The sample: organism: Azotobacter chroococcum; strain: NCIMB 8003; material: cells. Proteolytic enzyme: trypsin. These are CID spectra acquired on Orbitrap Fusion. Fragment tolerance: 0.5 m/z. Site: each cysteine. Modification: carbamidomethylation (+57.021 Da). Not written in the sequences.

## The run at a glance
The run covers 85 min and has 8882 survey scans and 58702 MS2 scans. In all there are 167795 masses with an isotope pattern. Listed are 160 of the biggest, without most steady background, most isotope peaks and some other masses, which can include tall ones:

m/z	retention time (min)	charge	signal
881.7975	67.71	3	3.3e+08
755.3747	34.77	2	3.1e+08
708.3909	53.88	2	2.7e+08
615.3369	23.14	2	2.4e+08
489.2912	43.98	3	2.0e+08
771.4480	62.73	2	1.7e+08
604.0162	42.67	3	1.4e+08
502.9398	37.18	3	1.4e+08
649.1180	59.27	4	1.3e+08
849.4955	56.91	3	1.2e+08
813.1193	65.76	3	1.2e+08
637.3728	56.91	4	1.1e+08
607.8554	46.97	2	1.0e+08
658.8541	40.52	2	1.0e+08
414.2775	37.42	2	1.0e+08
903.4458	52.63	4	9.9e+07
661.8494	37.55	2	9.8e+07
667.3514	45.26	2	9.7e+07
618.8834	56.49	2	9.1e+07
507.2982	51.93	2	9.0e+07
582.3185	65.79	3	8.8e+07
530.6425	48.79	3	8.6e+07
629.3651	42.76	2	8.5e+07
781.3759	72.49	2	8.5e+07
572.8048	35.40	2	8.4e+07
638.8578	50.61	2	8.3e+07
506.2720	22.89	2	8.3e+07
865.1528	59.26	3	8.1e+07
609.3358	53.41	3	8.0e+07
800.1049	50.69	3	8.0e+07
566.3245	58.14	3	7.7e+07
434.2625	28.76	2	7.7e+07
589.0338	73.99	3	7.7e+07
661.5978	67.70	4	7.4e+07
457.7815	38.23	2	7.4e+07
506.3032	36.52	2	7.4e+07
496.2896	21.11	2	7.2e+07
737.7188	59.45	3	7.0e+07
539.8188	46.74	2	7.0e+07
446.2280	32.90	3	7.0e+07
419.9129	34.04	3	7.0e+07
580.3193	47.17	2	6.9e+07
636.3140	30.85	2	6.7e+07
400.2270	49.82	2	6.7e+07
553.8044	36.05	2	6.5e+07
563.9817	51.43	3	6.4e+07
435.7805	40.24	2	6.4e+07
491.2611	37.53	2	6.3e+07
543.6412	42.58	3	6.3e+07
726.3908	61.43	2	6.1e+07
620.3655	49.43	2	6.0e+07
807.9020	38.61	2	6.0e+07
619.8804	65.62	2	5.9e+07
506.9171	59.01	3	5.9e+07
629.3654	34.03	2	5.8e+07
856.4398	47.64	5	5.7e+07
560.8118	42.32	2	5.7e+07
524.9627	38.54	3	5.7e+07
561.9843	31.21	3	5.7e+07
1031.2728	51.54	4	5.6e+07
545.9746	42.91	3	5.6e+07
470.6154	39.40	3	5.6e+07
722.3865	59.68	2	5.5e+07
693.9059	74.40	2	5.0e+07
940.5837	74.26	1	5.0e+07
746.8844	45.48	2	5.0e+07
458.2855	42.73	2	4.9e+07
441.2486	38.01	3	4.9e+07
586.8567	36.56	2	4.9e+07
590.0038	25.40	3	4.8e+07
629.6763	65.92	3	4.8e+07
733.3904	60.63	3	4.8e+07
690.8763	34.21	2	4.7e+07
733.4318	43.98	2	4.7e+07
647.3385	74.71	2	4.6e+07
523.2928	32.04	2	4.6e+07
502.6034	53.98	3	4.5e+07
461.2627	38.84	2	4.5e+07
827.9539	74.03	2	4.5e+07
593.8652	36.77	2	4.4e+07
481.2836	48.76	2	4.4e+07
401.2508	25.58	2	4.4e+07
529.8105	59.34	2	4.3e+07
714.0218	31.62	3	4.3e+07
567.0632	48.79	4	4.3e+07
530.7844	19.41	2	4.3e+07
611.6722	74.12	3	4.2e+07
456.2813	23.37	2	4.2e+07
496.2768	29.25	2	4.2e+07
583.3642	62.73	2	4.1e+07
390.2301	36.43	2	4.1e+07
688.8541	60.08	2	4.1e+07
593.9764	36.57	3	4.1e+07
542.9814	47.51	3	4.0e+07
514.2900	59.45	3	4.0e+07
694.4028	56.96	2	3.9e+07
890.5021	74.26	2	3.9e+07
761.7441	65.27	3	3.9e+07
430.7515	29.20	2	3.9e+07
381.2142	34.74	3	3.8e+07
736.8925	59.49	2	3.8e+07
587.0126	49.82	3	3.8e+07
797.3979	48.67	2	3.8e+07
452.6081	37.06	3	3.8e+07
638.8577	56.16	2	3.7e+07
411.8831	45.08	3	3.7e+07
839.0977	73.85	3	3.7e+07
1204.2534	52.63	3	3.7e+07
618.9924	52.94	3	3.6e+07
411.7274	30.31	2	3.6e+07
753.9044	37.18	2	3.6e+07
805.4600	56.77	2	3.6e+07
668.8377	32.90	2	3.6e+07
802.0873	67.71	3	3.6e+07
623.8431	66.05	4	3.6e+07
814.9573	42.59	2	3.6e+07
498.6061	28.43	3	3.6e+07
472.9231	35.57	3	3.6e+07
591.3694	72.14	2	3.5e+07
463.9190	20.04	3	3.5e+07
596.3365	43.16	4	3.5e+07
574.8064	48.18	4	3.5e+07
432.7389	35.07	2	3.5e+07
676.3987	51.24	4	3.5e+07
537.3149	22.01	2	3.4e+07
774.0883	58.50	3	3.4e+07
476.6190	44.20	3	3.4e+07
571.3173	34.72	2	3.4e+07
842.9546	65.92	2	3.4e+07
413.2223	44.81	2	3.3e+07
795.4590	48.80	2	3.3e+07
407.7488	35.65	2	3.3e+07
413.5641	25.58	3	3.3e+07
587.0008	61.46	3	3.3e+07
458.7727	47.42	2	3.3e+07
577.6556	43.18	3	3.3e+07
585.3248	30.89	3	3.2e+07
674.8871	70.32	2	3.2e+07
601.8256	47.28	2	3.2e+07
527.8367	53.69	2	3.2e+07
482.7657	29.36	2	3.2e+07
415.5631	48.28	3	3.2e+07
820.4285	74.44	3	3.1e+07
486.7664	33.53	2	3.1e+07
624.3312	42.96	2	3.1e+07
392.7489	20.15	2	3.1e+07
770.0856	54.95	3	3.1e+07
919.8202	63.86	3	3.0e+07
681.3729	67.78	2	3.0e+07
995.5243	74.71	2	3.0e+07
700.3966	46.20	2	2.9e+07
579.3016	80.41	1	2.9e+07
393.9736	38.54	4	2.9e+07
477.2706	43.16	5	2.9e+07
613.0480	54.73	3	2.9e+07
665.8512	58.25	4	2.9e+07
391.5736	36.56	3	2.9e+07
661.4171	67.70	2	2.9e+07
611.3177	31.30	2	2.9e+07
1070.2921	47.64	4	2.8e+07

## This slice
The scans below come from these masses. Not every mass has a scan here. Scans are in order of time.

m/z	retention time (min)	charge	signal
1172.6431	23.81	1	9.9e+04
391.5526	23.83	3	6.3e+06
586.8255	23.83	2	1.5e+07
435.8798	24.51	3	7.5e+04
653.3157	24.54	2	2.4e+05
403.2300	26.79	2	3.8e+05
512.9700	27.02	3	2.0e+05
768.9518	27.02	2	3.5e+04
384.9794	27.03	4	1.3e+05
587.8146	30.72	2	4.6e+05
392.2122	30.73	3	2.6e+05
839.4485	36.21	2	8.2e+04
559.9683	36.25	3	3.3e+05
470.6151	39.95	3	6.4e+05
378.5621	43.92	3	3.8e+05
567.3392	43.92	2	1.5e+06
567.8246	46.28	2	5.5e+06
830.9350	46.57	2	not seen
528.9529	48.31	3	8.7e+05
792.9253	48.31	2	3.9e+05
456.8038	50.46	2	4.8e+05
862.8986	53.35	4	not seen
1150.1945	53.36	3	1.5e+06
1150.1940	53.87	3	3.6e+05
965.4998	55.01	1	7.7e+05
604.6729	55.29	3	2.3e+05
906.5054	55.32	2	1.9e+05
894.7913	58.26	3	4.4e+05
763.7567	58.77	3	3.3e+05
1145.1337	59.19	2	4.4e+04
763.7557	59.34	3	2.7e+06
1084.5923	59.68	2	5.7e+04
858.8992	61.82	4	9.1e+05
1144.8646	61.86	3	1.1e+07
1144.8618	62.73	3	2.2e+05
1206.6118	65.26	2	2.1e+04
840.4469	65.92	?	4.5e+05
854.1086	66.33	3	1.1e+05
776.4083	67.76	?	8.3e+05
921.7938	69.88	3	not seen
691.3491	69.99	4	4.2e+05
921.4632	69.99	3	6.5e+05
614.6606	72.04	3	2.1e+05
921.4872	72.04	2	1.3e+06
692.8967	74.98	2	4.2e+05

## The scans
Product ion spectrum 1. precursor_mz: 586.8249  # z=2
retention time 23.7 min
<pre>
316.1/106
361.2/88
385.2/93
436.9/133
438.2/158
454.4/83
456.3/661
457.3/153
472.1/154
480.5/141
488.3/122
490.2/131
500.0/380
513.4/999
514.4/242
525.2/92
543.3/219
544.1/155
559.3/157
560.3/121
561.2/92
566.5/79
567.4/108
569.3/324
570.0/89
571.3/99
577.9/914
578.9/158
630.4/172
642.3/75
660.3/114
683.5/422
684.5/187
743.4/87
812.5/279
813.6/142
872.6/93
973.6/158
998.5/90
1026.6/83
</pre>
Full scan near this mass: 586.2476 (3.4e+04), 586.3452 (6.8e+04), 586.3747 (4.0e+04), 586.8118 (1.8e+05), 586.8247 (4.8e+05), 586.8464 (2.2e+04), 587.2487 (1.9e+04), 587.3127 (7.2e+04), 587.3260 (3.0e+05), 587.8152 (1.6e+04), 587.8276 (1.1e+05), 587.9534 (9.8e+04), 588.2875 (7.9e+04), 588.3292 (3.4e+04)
Matched peaks:
| m/z | ion |
|---|---|
| 361.2 | b4 |
| 490.2 | b5 |
| 500.0 | y9 2+ |
| 513.4 | y4 |
| 514.4 | y4 isotope |
| 543.3 | y10 2+ |
| 566.5 | y5-H2O |
| 567.4 | y5-NH3 |
| 571.3 | b6-H2O |
| 577.9 | prec-H2O 2+ |
| 642.3 | b7-H2O |
| 660.3 | b7 |
| 683.5 | y6 |
| 684.5 | y6 isotope |
| 812.5 | y7 |
| 813.6 | y7 isotope |
| 998.5 | y9 or a10 |
| 1026.6 | b10 |
Candidate: SSGEEVAPLRK (99%)

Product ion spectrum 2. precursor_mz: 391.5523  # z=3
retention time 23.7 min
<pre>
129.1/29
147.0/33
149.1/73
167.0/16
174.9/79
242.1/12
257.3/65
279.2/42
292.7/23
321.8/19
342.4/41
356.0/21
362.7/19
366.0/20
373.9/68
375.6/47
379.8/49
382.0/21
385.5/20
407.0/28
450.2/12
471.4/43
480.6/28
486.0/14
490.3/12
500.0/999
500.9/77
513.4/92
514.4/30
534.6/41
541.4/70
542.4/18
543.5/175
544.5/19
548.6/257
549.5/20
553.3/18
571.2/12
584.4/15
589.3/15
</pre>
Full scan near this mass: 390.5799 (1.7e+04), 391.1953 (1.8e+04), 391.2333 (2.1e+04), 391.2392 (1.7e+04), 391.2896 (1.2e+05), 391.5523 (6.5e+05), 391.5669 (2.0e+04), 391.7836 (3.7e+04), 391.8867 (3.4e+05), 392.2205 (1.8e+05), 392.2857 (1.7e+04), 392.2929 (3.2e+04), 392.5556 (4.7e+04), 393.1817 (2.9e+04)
Same neutral mass as scan 1, in a different charge state and at about the same time. Recurring here: scan 1's y4, y9 2+ and y10 2+.
Matched peaks:
| m/z | ion |
|---|---|
| 129.1 | y1-H2O |
| 174.9 | b2 |
| 292.7 | y5 2+ |
| 342.4 | y6 2+ |
| 407.0 | y7 2+ |
| 471.4 | y8 2+ |
| 500.0 | y9 2+ |
| 513.4 | y4 |
| 514.4 | y4 isotope |
| 543.5 | y10 2+ |
Candidate: SSGEEVAPLRK (99%)

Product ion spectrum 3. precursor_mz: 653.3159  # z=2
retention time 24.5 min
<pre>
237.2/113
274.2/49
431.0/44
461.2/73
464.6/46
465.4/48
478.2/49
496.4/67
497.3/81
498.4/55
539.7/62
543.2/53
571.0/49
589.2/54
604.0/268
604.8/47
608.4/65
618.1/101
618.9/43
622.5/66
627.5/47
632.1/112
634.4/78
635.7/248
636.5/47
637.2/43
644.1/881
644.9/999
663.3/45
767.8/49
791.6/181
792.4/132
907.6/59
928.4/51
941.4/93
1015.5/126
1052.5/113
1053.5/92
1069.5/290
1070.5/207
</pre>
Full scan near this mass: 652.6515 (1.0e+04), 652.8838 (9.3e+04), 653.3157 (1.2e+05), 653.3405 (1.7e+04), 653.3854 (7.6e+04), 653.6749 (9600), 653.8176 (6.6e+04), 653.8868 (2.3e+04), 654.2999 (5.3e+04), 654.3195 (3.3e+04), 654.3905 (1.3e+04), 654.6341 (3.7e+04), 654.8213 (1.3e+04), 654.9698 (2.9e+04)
Matched peaks:
| m/z | ion |
|---|---|
| 237.2 | b2 |
| 274.2 | y3-NH3 |
| 461.2 | y5 |
| 604.0 | y11 2+ |
| 644.1 | prec-H2O 2+ |
| 663.3 | y7 |
| 941.4 | y9 |
| 1015.5 | b9 |
| 1052.5 | y10-NH3 |
| 1053.5 | y10-NH3 isotope |
| 1069.5 | y10 |
| 1070.5 | y10 isotope |
Candidate: VHQDYSDAVSGK (99%)

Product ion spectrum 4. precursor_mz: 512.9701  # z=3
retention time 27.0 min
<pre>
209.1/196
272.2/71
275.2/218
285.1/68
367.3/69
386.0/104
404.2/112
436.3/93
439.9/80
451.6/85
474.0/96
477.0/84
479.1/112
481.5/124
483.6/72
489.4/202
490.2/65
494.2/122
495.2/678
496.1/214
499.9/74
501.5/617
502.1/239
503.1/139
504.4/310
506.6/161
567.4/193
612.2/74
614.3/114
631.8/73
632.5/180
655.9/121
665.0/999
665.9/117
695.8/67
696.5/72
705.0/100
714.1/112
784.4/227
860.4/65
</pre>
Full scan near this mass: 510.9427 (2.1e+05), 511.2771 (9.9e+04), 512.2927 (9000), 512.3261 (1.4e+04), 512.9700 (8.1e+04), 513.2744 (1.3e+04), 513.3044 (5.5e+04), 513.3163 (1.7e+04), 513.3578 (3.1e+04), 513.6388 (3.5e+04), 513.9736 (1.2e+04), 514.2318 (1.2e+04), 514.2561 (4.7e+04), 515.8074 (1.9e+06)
Matched peaks:
| m/z | ion |
|---|---|
| 209.1 | b2 |
| 275.2 | y2 |
| 404.2 | y3 |
| 489.4 | y13 3+ |
| 567.4 | b11 2+ |
| 614.3 | y5-H2O |
| 631.8 | b12 2+ |
| 665.0 | y12 2+ |
| 695.8 | b13 2+ |
| 860.4 | y7 |
Candidate: AHGALKVEVLDEKK (90%)

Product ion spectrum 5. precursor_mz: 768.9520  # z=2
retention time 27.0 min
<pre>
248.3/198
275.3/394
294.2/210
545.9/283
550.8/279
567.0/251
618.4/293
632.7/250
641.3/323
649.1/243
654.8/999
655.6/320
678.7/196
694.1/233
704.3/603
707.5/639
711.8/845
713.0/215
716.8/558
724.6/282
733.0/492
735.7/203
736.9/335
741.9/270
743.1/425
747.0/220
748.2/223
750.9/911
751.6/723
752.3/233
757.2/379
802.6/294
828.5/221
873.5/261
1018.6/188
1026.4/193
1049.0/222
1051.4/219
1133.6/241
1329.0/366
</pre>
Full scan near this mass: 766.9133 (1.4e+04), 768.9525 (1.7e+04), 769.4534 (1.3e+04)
Matched peaks:
| m/z | ion |
|---|---|
| 248.3 | b3-H2O |
| 275.3 | y2 |
| 632.7 | y5 |
| 724.6 | y13-H2O 2+ |
| 1018.6 | b10 |
| 1133.6 | b11 |
| 1329.0 | y12 |
Candidate: AHGALKVEVLDEKK (90%)

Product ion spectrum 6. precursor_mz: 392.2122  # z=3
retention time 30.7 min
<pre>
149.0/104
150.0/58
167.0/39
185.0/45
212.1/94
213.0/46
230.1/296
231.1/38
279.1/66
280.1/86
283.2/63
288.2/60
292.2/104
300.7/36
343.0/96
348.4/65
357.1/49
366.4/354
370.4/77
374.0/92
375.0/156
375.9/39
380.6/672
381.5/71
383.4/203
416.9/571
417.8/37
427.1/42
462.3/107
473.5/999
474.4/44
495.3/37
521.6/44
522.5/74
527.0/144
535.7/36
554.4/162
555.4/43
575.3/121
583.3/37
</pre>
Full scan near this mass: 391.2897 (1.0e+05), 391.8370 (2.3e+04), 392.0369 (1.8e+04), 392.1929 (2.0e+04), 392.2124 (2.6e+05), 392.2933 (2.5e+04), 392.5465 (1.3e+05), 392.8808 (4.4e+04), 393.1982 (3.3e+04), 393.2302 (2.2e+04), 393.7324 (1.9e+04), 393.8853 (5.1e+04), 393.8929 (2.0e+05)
Matched peaks:
| m/z | ion |
|---|---|
| 212.1 | b2-H2O |
| 230.1 | b2 |
| 288.2 | y5 2+ |
| 300.7 | b5 2+ |
| 343.0 | b3 |
| 366.4 | y6 2+ |
| 416.9 | y7 2+ |
| 427.1 | b4-NH3 |
| 462.3 | y4 |
| 473.5 | y8 2+ |
| 575.3 | y5 |
Candidate: DNLTRIEKEG (95%)

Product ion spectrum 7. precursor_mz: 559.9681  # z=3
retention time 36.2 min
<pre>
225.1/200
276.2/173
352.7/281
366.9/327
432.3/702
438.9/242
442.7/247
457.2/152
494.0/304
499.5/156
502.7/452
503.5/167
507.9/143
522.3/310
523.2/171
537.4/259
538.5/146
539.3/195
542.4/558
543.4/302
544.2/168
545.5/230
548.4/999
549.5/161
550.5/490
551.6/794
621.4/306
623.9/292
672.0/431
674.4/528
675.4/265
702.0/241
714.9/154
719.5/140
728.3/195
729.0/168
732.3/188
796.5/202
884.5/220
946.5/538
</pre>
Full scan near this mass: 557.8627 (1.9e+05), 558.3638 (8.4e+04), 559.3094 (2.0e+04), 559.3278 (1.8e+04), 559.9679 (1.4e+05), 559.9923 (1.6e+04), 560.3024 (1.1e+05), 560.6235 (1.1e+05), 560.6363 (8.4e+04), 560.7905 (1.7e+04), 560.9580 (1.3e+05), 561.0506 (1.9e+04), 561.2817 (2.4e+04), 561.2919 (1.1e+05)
Matched peaks:
| m/z | ion |
|---|---|
| 276.2 | y2 |
| 366.9 | b7 2+ |
| 432.3 | y4 |
| 438.9 | b9 2+ |
| 502.7 | b10 2+ |
| 522.3 | b5 |
| 550.5 | b11-H2O 2+ |
| 623.9 | b12 2+ |
| 674.4 | y6 |
| 675.4 | y6 isotope |
| 702.0 | b14 2+ |
| 732.3 | b7 |
| 946.5 | y9 |
Candidate: QHAGQPIGSQLEGVTR (90%)

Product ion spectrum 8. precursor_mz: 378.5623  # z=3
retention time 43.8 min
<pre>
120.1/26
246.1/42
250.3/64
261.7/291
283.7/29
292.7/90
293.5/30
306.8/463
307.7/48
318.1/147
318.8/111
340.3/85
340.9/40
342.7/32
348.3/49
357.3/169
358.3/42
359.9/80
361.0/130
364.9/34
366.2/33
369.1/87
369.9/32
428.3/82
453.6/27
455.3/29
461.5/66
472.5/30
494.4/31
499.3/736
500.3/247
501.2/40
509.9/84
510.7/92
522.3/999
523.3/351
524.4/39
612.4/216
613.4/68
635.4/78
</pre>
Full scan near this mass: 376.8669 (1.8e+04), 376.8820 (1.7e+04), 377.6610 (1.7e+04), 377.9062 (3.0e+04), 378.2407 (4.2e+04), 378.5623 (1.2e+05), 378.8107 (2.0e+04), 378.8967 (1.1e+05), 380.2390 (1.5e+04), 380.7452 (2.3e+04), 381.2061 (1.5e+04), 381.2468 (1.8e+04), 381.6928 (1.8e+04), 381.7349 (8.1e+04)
Matched peaks:
| m/z | ion |
|---|---|
| 120.1 | imm F |
| 246.1 | y2 |
| 250.3 | b5 2+ |
| 261.7 | y4 2+ |
| 306.8 | b6 2+ |
| 318.1 | y5 2+ |
| 357.3 | y3-H2O |
| 428.3 | b4 |
| 499.3 | b5 |
| 500.3 | b5 isotope |
| 522.3 | y4 |
| 523.3 | y4 isotope |
| 612.4 | b6 |
| 613.4 | b6 isotope |
| 635.4 | y5 |
Candidate: KAVEALFEVK (99%)

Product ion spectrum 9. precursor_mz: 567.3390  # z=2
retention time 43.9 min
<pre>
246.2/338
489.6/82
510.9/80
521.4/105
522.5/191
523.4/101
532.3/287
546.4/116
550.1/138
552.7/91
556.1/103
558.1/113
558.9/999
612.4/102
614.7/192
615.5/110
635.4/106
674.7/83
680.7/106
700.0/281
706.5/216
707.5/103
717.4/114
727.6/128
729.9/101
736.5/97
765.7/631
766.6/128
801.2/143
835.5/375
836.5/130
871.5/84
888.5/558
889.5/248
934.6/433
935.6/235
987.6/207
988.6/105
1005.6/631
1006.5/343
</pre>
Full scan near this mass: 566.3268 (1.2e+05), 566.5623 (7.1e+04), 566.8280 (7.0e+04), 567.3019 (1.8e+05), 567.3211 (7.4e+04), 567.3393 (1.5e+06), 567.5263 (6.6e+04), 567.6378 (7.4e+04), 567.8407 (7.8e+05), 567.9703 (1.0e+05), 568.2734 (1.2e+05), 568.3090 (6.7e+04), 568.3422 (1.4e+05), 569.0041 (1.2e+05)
Same neutral mass as scan 8, at another charge and at about the same time. Shared peaks include scan 8's b6, y2 and y5.
Matched peaks:
| m/z | ion |
|---|---|
| 246.2 | y2 |
| 612.4 | b6 |
| 635.4 | y5 |
| 706.5 | y6 |
| 707.5 | y6 isotope |
| 835.5 | y7 |
| 836.5 | y7 isotope |
| 871.5 | b8-NH3 |
| 888.5 | b8 |
| 889.5 | b8 isotope |
| 934.6 | y8 |
| 935.6 | y8 isotope |
| 987.6 | b9 |
| 1005.6 | y9 |
| 1006.5 | y9 isotope |
Candidate: KAVEALFEVK (99%)

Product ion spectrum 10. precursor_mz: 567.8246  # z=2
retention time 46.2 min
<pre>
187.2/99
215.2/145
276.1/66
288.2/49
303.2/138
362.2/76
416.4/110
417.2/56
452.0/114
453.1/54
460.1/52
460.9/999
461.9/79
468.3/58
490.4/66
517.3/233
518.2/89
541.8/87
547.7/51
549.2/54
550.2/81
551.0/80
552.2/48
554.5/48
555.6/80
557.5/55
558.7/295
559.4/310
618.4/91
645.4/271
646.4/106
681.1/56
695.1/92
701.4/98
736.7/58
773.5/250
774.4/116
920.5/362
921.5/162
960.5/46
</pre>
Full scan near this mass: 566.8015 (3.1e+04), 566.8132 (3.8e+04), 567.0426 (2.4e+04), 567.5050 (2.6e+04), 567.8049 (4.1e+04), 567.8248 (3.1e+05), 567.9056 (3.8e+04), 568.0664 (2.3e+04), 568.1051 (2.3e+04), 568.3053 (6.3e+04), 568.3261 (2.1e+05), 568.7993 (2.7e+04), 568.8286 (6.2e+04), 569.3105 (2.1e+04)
Matched peaks:
| m/z | ion |
|---|---|
| 187.2 | a2 |
| 215.2 | b2 |
| 303.2 | y2 |
| 362.2 | b3 |
| 416.4 | y3 |
| 452.0 | y7-H2O 2+ |
| 460.9 | y7 2+ |
| 490.4 | b4 |
| 517.3 | y4 |
| 518.2 | y4 isotope |
| 558.7 | prec-H2O 2+ |
| 618.4 | b5 |
| 645.4 | y5 |
| 646.4 | y5 isotope |
| 701.4 | b6-H2O |
| 773.5 | y6 |
| 774.4 | y6 isotope |
| 920.5 | y7 |
| 921.5 | y7 isotope |
| 960.5 | b8 |
Candidate: TLFQQTLQR (99%)

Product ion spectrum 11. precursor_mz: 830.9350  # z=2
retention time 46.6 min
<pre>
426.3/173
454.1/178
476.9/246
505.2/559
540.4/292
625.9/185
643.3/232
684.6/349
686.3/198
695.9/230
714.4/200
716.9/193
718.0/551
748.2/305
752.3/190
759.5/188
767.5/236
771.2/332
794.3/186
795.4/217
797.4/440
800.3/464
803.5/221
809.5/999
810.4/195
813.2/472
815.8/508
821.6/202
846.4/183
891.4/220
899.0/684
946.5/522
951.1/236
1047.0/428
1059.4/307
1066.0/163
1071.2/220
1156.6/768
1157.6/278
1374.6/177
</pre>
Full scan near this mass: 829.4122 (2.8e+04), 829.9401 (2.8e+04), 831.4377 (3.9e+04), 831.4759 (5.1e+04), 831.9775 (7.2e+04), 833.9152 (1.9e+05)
Matched peaks:
| m/z | ion |
|---|---|
| 505.2 | b5 |
| 946.5 | y9 |
| 1059.4 | y10 |
| 1156.6 | y11 |
| 1157.6 | y11 isotope |
Candidate: (-17.03)-QHAGQPIGSQLEGVTR (90%)

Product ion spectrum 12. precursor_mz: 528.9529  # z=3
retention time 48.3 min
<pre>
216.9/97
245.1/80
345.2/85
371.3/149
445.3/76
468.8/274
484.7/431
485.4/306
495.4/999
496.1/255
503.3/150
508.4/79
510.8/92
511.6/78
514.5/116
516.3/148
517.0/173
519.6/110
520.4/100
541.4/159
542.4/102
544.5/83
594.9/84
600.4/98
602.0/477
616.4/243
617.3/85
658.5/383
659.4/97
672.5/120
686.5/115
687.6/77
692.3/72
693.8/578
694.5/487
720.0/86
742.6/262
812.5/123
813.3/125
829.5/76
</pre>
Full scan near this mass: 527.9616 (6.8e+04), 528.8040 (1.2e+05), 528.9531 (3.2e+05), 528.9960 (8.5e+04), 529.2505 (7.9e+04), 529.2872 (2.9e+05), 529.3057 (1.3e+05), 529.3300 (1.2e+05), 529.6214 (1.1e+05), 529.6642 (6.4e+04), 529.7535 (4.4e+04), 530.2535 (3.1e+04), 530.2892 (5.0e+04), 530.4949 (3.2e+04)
Matched peaks:
| m/z | ion |
|---|---|
| 345.2 | y6 2+ |
| 484.7 | b10 2+ |
| 495.4 | y14 3+ |
| 510.8 | b11-H2O 2+ |
| 544.5 | y10 2+ |
| 600.4 | y5-H2O |
| 602.0 | y11 2+ |
| 658.5 | y12 2+ |
| 693.8 | y13 2+ |
| 720.0 | b14 2+ |
| 742.6 | y14 2+ |
Candidate: TPAIDIGIDAADREK (99%)

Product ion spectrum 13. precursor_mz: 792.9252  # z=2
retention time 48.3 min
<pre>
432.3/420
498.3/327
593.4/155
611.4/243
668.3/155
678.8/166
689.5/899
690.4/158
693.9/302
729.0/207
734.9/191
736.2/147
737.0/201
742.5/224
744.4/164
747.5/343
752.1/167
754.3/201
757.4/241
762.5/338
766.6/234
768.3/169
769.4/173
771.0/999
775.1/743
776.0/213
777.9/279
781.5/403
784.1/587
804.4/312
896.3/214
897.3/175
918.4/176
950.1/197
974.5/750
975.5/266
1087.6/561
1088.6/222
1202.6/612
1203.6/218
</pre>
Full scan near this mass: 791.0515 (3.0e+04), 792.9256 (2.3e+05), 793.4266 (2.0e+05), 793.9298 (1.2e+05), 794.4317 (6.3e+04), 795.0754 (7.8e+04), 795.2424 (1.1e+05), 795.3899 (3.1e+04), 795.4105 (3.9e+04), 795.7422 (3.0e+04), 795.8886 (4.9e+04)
Matched peaks:
| m/z | ion |
|---|---|
| 432.3 | y3 |
| 498.3 | b5 |
| 593.4 | b6-H2O |
| 611.4 | b6 |
| 668.3 | b7 |
| 689.5 | y6 |
| 690.4 | y6 isotope |
| 693.9 | y13 2+ |
| 742.5 | y14 2+ |
| 781.5 | b8 |
| 784.1 | prec-H2O 2+ |
| 804.4 | y7 |
| 974.5 | y9 |
| 975.5 | y9 isotope |
| 1087.6 | y10 |
| 1088.6 | y10 isotope |
| 1202.6 | y11 |
| 1203.6 | y11 isotope |
Candidate: TPAIDIGIDAADREK (99%)

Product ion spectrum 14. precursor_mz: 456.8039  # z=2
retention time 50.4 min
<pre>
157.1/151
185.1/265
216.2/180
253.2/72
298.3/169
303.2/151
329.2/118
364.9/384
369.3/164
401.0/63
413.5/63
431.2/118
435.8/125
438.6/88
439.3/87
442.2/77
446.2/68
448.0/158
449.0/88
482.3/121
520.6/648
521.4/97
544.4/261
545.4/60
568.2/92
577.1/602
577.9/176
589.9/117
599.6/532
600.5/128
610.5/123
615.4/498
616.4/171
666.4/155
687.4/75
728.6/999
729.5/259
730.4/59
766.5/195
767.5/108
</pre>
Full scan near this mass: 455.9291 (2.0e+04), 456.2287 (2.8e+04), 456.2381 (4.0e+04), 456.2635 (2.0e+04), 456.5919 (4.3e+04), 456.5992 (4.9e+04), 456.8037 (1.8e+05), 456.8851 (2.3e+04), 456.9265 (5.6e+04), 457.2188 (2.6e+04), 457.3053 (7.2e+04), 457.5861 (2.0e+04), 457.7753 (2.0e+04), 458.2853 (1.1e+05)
Matched peaks:
| m/z | ion |
|---|---|
| 157.1 | a2 |
| 185.1 | b2 |
| 216.2 | y4 2+ |
| 298.3 | b3 |
| 303.2 | y3 |
| 364.9 | y7 2+ |
| 369.3 | b4 |
| 431.2 | y4 |
| 448.0 | prec-H2O 2+ |
| 482.3 | b5 |
| 544.4 | y5 |
| 545.4 | y5 isotope |
| 610.5 | b6 |
| 615.4 | y6 |
| 616.4 | y6 isotope |
| 728.6 | y7 |
| 729.5 | y7 isotope |
| 766.5 | b8 |
| 767.5 | b8 isotope |
Candidate: ALLALQGVK (99%)

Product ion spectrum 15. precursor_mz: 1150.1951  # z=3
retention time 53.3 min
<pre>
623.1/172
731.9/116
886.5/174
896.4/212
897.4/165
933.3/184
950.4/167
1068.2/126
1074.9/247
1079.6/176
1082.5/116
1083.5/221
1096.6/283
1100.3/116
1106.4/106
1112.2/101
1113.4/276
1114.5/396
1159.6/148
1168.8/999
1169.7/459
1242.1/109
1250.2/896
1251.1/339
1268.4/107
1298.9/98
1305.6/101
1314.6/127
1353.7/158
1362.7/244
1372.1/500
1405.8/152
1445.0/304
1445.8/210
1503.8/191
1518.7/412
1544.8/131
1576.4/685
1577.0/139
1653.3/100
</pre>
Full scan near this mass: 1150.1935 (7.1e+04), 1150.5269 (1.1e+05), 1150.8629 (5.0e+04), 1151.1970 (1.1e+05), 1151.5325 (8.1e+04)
Matched peaks:
| m/z | ion |
|---|---|
| 623.1 | y5 |
| 896.4 | y8 |
| 933.3 | b8-NH3 |
| 950.4 | b8 |
| 1082.5 | y10 |
| 1096.6 | b9-NH3 |
| 1112.2 | y30 3+ |
| 1113.4 | b9 |
| 1159.6 | y22-H2O 2+ |
| 1168.8 | y22 2+ |
| 1250.2 | y23 2+ |
| 1314.6 | y24 2+ |
| 1445.0 | y26 2+ |
Candidate: NLADFM(+15.99)NQYPQTSTTVEGHTDSVGTDAYNQK (90%)

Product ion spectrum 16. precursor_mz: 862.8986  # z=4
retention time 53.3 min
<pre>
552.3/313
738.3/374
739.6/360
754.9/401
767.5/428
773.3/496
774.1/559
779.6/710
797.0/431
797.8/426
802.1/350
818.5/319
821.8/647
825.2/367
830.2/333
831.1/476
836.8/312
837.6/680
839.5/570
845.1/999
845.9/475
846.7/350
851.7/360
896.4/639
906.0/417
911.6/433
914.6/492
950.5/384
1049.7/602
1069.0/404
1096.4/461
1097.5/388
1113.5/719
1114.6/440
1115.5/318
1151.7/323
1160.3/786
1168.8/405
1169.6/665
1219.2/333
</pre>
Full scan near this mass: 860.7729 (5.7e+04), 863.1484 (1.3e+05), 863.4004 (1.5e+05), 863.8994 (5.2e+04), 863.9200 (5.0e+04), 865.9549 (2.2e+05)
Same neutral mass as scan 15, at another charge and at about the same time. Shared peaks include that scan's b8, b9, y8 and y22 2+.
Matched peaks:
| m/z | ion |
|---|---|
| 552.3 | y4 |
| 738.3 | y6 |
| 779.6 | y22 3+ |
| 839.5 | y7 |
| 896.4 | y8 |
| 911.6 | y17 2+ |
| 914.6 | b16 2+ or y25 3+ |
| 950.5 | b8 |
| 1113.5 | b9 |
| 1114.6 | b9 isotope |
| 1168.8 | y22 2+ |
Candidate: NLADFM(+15.99)NQYPQTSTTVEGHTDSVGTDAYNQK (90%)

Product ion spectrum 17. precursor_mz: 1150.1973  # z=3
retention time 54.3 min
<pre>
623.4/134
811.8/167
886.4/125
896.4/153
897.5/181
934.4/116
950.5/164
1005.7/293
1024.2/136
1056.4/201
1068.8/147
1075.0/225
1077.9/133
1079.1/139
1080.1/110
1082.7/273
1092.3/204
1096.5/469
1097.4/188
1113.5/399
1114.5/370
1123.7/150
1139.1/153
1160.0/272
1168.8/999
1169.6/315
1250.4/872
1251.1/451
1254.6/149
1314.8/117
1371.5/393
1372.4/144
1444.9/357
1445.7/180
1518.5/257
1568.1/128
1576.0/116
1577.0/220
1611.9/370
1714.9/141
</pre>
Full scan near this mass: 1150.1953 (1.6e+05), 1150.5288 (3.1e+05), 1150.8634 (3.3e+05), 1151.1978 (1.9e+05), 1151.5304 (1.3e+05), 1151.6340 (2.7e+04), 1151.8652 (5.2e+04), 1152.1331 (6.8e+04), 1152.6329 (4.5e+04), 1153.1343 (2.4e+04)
The same neutral mass as scan 16, at another charge. Recurring here: scan 16's b8, b9, y8 and y22 2+.
Matched peaks:
| m/z | ion |
|---|---|
| 623.4 | y5 |
| 811.8 | y15 2+ |
| 896.4 | y8 |
| 950.5 | b8 |
| 1005.7 | y19 2+ |
| 1056.4 | y20 2+ |
| 1082.7 | y10 |
| 1096.5 | b9-NH3 |
| 1097.4 | b9-NH3 isotope |
| 1113.5 | b9 |
| 1168.8 | y22 2+ |
| 1250.4 | y23 2+ |
| 1371.5 | y25 2+ |
| 1444.9 | y26 2+ |
| 1518.5 | y27 2+ |
| 1576.0 | y28 2+ |
Candidate: NLADFM(+15.99)NQYPQTSTTVEGHTDSVGTDAYNQK (90%)

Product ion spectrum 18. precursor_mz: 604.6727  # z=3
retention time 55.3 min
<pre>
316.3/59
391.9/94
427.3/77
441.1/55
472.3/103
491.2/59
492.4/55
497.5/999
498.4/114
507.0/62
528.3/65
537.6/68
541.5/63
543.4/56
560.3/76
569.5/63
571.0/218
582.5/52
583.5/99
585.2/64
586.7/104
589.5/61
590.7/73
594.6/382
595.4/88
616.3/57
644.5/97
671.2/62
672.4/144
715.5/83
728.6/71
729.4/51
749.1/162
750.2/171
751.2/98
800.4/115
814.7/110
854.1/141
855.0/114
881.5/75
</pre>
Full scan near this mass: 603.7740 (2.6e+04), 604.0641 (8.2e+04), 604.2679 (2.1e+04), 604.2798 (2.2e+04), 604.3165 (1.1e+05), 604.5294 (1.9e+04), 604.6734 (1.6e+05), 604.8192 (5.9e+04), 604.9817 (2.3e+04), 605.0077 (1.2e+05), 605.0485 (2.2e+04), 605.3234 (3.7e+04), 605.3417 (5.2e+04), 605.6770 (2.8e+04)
Matched peaks:
| m/z | ion |
|---|---|
| 316.3 | y3 |
| 391.9 | b7 2+ |
| 472.3 | y4 |
| 571.0 | b10 2+ |
| 672.4 | y6 |
| 749.1 | b13 2+ |
| 750.2 | y13 2+ |
| 800.4 | y7 |
| 814.7 | y14 2+ |
| 854.1 | b15 2+ |
| 881.5 | b8 |
Candidate: ALQAIREVMQAERPIS (99%)

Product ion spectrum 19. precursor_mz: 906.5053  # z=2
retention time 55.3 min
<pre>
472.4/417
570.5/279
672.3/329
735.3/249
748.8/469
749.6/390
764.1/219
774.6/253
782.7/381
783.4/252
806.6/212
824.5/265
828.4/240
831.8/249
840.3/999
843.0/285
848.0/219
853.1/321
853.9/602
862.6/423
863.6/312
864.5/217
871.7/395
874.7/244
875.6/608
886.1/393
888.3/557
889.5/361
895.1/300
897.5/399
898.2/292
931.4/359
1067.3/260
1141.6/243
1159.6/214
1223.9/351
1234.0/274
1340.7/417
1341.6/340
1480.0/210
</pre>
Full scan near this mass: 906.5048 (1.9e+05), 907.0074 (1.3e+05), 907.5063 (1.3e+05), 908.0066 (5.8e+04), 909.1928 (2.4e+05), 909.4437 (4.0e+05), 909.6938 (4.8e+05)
Matched peaks:
| m/z | ion |
|---|---|
| 472.4 | y4 |
| 672.3 | y6 |
| 782.7 | b7 |
| 897.5 | prec-H2O 2+ |
| 931.4 | y8 |
| 1141.6 | y10-H2O |
| 1159.6 | y10 |
| 1340.7 | b12 |
| 1341.6 | b12 isotope |
| 1480.0 | b13-NH3 |
Candidate: ALQAIREVMQAERPIS (90%)

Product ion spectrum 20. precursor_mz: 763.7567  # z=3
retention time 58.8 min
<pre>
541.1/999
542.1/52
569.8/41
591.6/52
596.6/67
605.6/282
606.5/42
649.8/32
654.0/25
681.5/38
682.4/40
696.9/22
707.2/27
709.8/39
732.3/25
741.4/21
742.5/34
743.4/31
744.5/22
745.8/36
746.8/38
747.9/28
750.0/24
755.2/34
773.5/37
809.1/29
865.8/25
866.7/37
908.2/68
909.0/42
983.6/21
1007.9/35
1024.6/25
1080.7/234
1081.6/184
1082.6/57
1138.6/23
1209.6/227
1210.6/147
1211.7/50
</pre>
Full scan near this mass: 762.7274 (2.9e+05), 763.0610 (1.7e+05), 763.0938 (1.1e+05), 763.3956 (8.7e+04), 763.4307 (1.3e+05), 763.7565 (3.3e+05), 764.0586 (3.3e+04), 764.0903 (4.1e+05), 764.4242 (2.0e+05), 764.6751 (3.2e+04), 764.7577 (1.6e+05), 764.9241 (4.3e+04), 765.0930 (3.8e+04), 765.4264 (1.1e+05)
Matched peaks:
| m/z | ion |
|---|---|
| 541.1 | y10 2+ |
| 605.6 | b15 2+ |
| 654.0 | b16 2+ |
| 773.5 | y7 |
| 983.6 | y9 |
| 1080.7 | y10 |
| 1081.6 | y10 isotope |
| 1209.6 | b15 |
| 1210.6 | b15 isotope |
Candidate: AKEAPASGAAGGAGIPPIPPVDFAK (60%)

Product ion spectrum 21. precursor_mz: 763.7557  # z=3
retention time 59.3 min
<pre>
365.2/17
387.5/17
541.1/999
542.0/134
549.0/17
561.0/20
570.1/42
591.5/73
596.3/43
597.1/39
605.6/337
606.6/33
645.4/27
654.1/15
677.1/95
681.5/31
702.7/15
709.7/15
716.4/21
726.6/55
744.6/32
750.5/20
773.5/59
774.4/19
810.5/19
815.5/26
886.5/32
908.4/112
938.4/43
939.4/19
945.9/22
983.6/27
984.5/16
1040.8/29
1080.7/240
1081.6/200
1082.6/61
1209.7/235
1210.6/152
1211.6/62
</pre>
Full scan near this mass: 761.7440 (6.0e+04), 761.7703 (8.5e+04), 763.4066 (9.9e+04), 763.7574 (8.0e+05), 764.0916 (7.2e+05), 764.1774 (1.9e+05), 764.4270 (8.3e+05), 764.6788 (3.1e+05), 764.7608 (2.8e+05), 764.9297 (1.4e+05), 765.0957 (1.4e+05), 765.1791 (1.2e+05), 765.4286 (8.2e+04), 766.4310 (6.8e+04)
Matched peaks:
| m/z | ion |
|---|---|
| 365.2 | y3 |
| 541.1 | y10 2+ |
| 596.3 | b15-H2O 2+ |
| 605.6 | b15 2+ |
| 773.5 | y7 |
| 774.4 | y7 isotope |
| 886.5 | y8 |
| 983.6 | y9 |
| 984.5 | y9 isotope |
| 1080.7 | y10 |
| 1081.6 | y10 isotope |
| 1209.7 | b15 |
| 1210.6 | b15 isotope |
Candidate: AKEAPASGAAGGAGIPPIPPVDFAK (90%)

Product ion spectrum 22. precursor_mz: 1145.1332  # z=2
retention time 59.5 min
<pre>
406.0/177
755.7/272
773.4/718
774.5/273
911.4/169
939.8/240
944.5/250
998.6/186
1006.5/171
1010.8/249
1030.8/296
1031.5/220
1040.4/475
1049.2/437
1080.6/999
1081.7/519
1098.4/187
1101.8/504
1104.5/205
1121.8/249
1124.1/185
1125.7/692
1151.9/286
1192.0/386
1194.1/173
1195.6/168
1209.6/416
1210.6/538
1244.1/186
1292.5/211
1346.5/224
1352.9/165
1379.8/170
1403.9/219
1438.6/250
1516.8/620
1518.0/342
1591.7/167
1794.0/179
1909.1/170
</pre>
The same neutral mass as scan 21, at another charge and at about the same time. Shared peaks include scan 21's b15, y7 and y10.
Matched peaks:
| m/z | ion |
|---|---|
| 773.4 | y7 |
| 774.5 | y7 isotope |
| 911.4 | b11 |
| 1080.6 | y10 |
| 1081.7 | y10 isotope |
| 1209.6 | b15 |
| 1403.9 | b17 |
| 1516.8 | b18 |
| 1518.0 | b18 isotope |
Candidate: AKEAPASGAAGGAGIPPIPPVDFAK (60%)

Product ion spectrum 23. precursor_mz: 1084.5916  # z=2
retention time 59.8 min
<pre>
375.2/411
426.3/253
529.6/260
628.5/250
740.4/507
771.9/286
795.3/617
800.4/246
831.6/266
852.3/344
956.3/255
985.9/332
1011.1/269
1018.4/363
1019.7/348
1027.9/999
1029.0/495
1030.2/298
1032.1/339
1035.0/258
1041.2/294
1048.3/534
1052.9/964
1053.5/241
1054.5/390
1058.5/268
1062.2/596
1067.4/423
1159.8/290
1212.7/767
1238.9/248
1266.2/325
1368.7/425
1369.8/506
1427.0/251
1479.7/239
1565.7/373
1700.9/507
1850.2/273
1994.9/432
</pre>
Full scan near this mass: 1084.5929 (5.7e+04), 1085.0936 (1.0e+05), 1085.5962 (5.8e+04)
Matched peaks:
| m/z | ion |
|---|---|
| 800.4 | b8 |
| 831.6 | y8 |
| 985.9 | y19 2+ |
| 1035.0 | y20 2+ |
| 1053.5 | b11-H2O |
| 1212.7 | y11 |
| 1368.7 | y13 |
| 1479.7 | y14-NH3 |
| 1700.9 | y16 |
Candidate: VVVVAGFQGVDEHGNITTLGR (90%)

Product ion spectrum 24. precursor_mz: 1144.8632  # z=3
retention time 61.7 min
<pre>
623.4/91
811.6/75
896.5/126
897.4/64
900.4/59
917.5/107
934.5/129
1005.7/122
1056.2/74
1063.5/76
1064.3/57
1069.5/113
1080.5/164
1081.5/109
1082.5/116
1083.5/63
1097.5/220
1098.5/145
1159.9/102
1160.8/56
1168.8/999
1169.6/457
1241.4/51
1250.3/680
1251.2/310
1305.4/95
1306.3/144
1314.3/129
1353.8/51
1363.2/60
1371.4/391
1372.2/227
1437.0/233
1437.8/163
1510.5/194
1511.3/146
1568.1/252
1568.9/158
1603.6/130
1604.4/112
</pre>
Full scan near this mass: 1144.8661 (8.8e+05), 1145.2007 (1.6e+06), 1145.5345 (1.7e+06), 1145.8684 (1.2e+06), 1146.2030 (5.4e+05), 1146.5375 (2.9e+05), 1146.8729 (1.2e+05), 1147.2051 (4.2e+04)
Relative to scan 15, this peptide measures about 16.00 Da lighter. Recurring here: that scan's y5, y8, y10, y22 2+, y23 2+ and y24 2+. Shifted by that mass, divided by the ion's charge: scan 15's b8 to 934.5, b9 to 1097.5, y26 2+ to 1437.0.
Matched peaks:
| m/z | ion |
|---|---|
| 623.4 | y5 |
| 811.6 | y15 2+ |
| 896.5 | y8 |
| 917.5 | b8-NH3 |
| 934.5 | b8 |
| 1005.7 | y19 2+ |
| 1056.2 | y20 2+ |
| 1069.5 | a9 or y29 3+ |
| 1080.5 | b9-NH3 |
| 1081.5 | b9-NH3 isotope |
| 1082.5 | y10 |
| 1083.5 | y10 isotope |
| 1097.5 | b9 |
| 1098.5 | b9 isotope |
| 1168.8 | y22 2+ |
| 1250.3 | y23 2+ |
| 1314.3 | y24 2+ |
| 1371.4 | y25 2+ |
| 1437.0 | y26 2+ |
| 1568.1 | y28 2+ |
| 1603.6 | y29 2+ or y15-H2O |
Candidate: NLADFMNQYPQTSTTVEGHTDSVGTDAYNQK (90%)

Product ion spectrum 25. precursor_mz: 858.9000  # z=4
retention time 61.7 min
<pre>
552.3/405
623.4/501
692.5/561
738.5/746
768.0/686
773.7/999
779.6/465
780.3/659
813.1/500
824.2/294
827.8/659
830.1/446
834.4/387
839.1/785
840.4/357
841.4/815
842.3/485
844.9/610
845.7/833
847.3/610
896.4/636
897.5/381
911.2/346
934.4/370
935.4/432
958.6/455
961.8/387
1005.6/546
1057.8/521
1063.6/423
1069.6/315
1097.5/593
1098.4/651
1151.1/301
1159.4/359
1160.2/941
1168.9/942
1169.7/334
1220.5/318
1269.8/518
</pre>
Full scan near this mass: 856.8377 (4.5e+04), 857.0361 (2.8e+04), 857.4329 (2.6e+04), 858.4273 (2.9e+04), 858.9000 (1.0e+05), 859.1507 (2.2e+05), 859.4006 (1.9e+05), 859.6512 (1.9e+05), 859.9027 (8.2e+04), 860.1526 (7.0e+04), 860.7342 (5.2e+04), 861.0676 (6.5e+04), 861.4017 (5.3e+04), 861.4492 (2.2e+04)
The same neutral mass as scan 24, in a different charge state and at about the same time. Recurring here: that scan's b8, b9, y5, y8, y19 2+ and y22 2+.
Matched peaks:
| m/z | ion |
|---|---|
| 552.3 | y4 |
| 623.4 | y5 |
| 692.5 | b6 |
| 738.5 | y6 |
| 779.6 | y22 3+ |
| 896.4 | y8 |
| 897.5 | y8 isotope |
| 934.4 | b8 |
| 1005.6 | y19 2+ |
| 1097.5 | b9 |
| 1168.9 | y22 2+ |
Candidate: NLADFMNQYPQTSTTVEGHTDSVGTDAYNQK (90%)

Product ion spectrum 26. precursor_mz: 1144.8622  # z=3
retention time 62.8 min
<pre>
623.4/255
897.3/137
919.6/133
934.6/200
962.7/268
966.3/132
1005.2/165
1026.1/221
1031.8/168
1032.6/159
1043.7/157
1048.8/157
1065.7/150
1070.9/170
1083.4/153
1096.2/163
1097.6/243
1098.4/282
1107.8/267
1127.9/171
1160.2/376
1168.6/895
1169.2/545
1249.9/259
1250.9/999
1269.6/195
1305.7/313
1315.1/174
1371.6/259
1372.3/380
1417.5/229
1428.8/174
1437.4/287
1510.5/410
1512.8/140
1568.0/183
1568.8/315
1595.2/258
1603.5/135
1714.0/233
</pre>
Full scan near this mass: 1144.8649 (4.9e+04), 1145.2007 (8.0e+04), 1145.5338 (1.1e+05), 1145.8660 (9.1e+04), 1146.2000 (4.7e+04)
The same precursor as scan 24. Shared peaks include that scan's b8, b9, y5, y22 2+, y25 2+ and y28 2+.
Matched peaks:
| m/z | ion |
|---|---|
| 623.4 | y5 |
| 934.6 | b8 |
| 1097.6 | b9 |
| 1168.6 | y22 2+ |
| 1371.6 | y25 2+ |
| 1510.5 | y27 2+ |
| 1568.0 | y28 2+ |
| 1603.5 | y29 2+ |
Candidate: NLADFMNQYPQTSTTVEGHTDSVGTDAYNQK (90%)

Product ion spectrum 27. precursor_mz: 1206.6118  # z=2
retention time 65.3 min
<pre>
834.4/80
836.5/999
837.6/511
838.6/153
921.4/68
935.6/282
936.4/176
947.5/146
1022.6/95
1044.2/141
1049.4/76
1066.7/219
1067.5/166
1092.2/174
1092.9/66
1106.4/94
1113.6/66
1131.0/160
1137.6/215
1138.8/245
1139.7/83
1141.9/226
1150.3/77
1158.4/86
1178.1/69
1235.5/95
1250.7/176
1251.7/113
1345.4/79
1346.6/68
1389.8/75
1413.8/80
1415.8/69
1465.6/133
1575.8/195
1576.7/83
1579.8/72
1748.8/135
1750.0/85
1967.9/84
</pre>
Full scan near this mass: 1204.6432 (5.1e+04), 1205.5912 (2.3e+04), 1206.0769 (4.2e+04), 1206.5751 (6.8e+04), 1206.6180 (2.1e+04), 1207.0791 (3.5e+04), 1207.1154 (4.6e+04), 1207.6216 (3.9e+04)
Matched peaks:
| m/z | ion |
|---|---|
| 834.4 | b9 |
| 921.4 | y9 |
| 947.5 | b10 |
| 1022.6 | y19 2+ |
| 1049.4 | y10 |
| 1235.5 | y11 |
| 1465.6 | y13 |
| 1748.8 | y16 |
| 1750.0 | y16 isotope |
Candidate: SSGHPVVGLITEWQDATGATETR (90%)

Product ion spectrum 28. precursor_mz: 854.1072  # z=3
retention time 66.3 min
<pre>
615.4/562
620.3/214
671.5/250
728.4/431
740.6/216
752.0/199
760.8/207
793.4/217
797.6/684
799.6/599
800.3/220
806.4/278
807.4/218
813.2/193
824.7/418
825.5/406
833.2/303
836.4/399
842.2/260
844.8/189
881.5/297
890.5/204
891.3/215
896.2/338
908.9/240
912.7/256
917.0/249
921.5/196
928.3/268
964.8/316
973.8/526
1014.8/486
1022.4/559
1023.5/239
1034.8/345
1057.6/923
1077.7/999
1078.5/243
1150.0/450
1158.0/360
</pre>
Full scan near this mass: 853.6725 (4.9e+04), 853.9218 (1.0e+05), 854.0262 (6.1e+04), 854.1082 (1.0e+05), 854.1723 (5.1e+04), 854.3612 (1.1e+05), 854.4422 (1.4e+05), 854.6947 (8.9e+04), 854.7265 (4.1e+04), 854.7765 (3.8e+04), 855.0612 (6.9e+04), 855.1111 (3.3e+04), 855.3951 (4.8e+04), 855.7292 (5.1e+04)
Matched peaks:
| m/z | ion |
|---|---|
| 615.4 | y5 |
| 671.5 | b6 |
| 728.4 | y6 |
| 752.0 | b14-H2O 2+ |
| 760.8 | b14 2+ |
| 799.6 | y7 |
| 881.5 | b16 2+ |
| 912.7 | y8 |
| 917.0 | b17 2+ |
| 973.8 | b18 2+ |
| 1158.0 | b21 2+ |
Candidate: SRLAQDANDDEAAYQLAIQQLAR (90%)

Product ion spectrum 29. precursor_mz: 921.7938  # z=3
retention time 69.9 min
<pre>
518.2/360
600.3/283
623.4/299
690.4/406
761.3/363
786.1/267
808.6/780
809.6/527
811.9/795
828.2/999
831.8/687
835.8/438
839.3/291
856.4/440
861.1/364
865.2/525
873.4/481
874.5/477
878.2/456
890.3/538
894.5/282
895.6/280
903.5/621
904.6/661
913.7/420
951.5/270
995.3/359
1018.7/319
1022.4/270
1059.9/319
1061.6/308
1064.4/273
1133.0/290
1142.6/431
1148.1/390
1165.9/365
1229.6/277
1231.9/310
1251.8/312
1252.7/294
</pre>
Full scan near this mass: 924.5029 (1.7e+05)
Matched peaks: -
Candidate: no confident match

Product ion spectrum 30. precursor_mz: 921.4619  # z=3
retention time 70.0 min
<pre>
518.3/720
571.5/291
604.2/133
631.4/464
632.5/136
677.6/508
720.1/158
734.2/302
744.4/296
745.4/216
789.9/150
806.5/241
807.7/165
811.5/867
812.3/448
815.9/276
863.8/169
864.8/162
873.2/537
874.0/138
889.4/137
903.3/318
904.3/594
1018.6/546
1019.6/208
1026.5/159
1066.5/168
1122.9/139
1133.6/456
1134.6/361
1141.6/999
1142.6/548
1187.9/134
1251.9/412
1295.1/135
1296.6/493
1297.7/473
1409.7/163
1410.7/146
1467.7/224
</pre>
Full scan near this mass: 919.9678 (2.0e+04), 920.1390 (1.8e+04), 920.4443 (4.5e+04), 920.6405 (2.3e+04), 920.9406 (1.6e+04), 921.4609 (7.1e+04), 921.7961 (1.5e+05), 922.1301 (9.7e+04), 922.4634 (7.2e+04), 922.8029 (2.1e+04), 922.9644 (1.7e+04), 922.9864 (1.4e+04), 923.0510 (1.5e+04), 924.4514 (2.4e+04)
Matched peaks:
| m/z | ion |
|---|---|
| 518.3 | y4 |
| 571.5 | b9 2+ |
| 631.4 | y5 |
| 632.5 | y5 isotope |
| 677.6 | b11 2+ |
| 734.2 | b12 2+ |
| 744.4 | y6 |
| 806.5 | b13-H2O 2+ |
| 811.5 | y13 2+ |
| 863.8 | b21 3+ or b14-H2O 2+ |
| 873.2 | b14 2+ |
| 889.4 | b7 |
| 904.3 | y7 |
| 1018.6 | y8 |
| 1019.6 | y8 isotope |
| 1026.5 | b8 |
| 1066.5 | b17 2+ or y17 2+ |
| 1122.9 | b18 2+ or y18 2+ |
| 1133.6 | y9 |
| 1134.6 | y9 isotope |
| 1141.6 | b9 |
| 1142.6 | b9 isotope |
| 1251.9 | y20 2+ |
| 1295.1 | b21 2+ |
| 1296.6 | y10 |
| 1297.7 | y10 isotope |
| 1409.7 | y11 |
| 1410.7 | y11 isotope |
Candidate: FLEELKEHDPDIYDNCLLTLER (99%)

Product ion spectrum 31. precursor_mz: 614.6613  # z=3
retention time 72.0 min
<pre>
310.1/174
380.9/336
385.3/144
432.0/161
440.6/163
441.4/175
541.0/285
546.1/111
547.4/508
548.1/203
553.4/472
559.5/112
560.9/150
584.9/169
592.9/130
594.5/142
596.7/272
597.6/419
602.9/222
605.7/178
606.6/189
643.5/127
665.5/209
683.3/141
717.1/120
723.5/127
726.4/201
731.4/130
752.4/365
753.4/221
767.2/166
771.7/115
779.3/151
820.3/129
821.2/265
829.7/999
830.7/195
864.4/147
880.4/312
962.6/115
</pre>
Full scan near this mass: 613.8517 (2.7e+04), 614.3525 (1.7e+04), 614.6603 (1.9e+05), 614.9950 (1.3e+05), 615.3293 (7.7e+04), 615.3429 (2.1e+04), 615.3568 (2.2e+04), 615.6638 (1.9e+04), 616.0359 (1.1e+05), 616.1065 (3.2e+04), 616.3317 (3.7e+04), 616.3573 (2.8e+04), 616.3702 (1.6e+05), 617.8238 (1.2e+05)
Matched peaks:
| m/z | ion |
|---|---|
| 310.1 | y2 |
| 440.6 | y8 2+ |
| 541.0 | y10 2+ |
| 546.1 | b10 2+ |
| 594.5 | y5 |
| 665.5 | y6 |
| 752.4 | y7 |
| 753.4 | y7 isotope |
| 767.2 | b15 2+ |
| 829.7 | y15 2+ |
| 880.4 | y8 |
| 962.6 | b9 |
Candidate: ALPEFGFTVQSANLGYK (90%)

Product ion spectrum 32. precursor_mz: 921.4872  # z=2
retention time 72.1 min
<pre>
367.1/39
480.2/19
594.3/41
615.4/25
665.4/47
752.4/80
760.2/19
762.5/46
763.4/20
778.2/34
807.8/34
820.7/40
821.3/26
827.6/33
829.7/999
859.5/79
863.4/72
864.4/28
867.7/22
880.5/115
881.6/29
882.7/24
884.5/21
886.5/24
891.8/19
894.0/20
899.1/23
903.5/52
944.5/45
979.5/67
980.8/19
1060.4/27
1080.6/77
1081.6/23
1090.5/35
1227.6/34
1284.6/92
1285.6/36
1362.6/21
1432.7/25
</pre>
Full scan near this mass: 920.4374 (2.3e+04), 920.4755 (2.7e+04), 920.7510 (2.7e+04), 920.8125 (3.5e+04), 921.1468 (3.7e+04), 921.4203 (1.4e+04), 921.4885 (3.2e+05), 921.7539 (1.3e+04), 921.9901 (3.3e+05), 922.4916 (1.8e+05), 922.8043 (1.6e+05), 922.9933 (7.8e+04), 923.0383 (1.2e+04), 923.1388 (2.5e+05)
The same neutral mass as scan 31, in a different charge state and at about the same time. Shared peaks include scan 31's y5, y6, y7, y8 and y15 2+.
Matched peaks:
| m/z | ion |
|---|---|
| 367.1 | y3 |
| 480.2 | y4 |
| 594.3 | y5 |
| 615.4 | b6 |
| 665.4 | y6 |
| 752.4 | y7 |
| 762.5 | b7 |
| 763.4 | b7 isotope |
| 829.7 | y15 2+ |
| 880.5 | y8 |
| 881.6 | y8 isotope |
| 944.5 | b9-H2O |
| 979.5 | y9 |
| 1080.6 | y10 |
| 1081.6 | y10 isotope |
| 1090.5 | b10 |
| 1227.6 | y11 |
| 1284.6 | y12 |
| 1285.6 | y12 isotope |
| 1362.6 | b13 |
Candidate: ALPEFGFTVQSANLGYK (99%)

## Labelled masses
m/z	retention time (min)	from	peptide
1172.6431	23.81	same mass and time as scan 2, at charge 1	SSGEEVAPLRK
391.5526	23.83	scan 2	SSGEEVAPLRK
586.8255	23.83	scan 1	SSGEEVAPLRK
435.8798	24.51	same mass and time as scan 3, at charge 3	VHQDYSDAVSGK
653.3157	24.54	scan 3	VHQDYSDAVSGK
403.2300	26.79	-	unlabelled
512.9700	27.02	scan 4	AHGALKVEVLDEKK
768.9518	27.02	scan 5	AHGALKVEVLDEKK
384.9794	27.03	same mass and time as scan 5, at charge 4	AHGALKVEVLDEKK
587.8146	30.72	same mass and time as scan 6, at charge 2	DNLTRIEKEG
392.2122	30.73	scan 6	DNLTRIEKEG
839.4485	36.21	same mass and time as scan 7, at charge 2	QHAGQPIGSQLEGVTR
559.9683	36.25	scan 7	QHAGQPIGSQLEGVTR
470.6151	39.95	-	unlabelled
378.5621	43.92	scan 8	KAVEALFEVK
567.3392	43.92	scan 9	KAVEALFEVK
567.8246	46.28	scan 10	TLFQQTLQR
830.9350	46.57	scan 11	(-17.03)-QHAGQPIGSQLEGVTR
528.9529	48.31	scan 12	TPAIDIGIDAADREK
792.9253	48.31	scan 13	TPAIDIGIDAADREK
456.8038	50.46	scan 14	ALLALQGVK
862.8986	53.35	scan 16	NLADFM(+15.99)NQYPQTSTTVEGHTDSVGTDAYNQK
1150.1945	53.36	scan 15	NLADFM(+15.99)NQYPQTSTTVEGHTDSVGTDAYNQK
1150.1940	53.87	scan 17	NLADFM(+15.99)NQYPQTSTTVEGHTDSVGTDAYNQK
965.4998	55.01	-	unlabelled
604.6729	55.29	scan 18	ALQAIREVMQAERPIS
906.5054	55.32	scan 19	ALQAIREVMQAERPIS
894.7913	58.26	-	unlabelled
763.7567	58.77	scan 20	AKEAPASGAAGGAGIPPIPPVDFAK (uncertain)
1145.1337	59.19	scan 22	AKEAPASGAAGGAGIPPIPPVDFAK (uncertain)
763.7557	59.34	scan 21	AKEAPASGAAGGAGIPPIPPVDFAK
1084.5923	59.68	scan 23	VVVVAGFQGVDEHGNITTLGR
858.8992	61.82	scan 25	NLADFMNQYPQTSTTVEGHTDSVGTDAYNQK
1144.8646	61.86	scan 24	NLADFMNQYPQTSTTVEGHTDSVGTDAYNQK
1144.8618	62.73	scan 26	NLADFMNQYPQTSTTVEGHTDSVGTDAYNQK
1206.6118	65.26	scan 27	SSGHPVVGLITEWQDATGATETR
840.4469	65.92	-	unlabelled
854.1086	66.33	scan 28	SRLAQDANDDEAAYQLAIQQLAR
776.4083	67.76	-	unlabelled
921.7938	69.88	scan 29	unlabelled
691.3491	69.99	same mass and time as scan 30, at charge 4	FLEELKEHDPDIYDNCLLTLER
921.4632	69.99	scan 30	FLEELKEHDPDIYDNCLLTLER
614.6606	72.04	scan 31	ALPEFGFTVQSANLGYK
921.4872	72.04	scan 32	ALPEFGFTVQSANLGYK
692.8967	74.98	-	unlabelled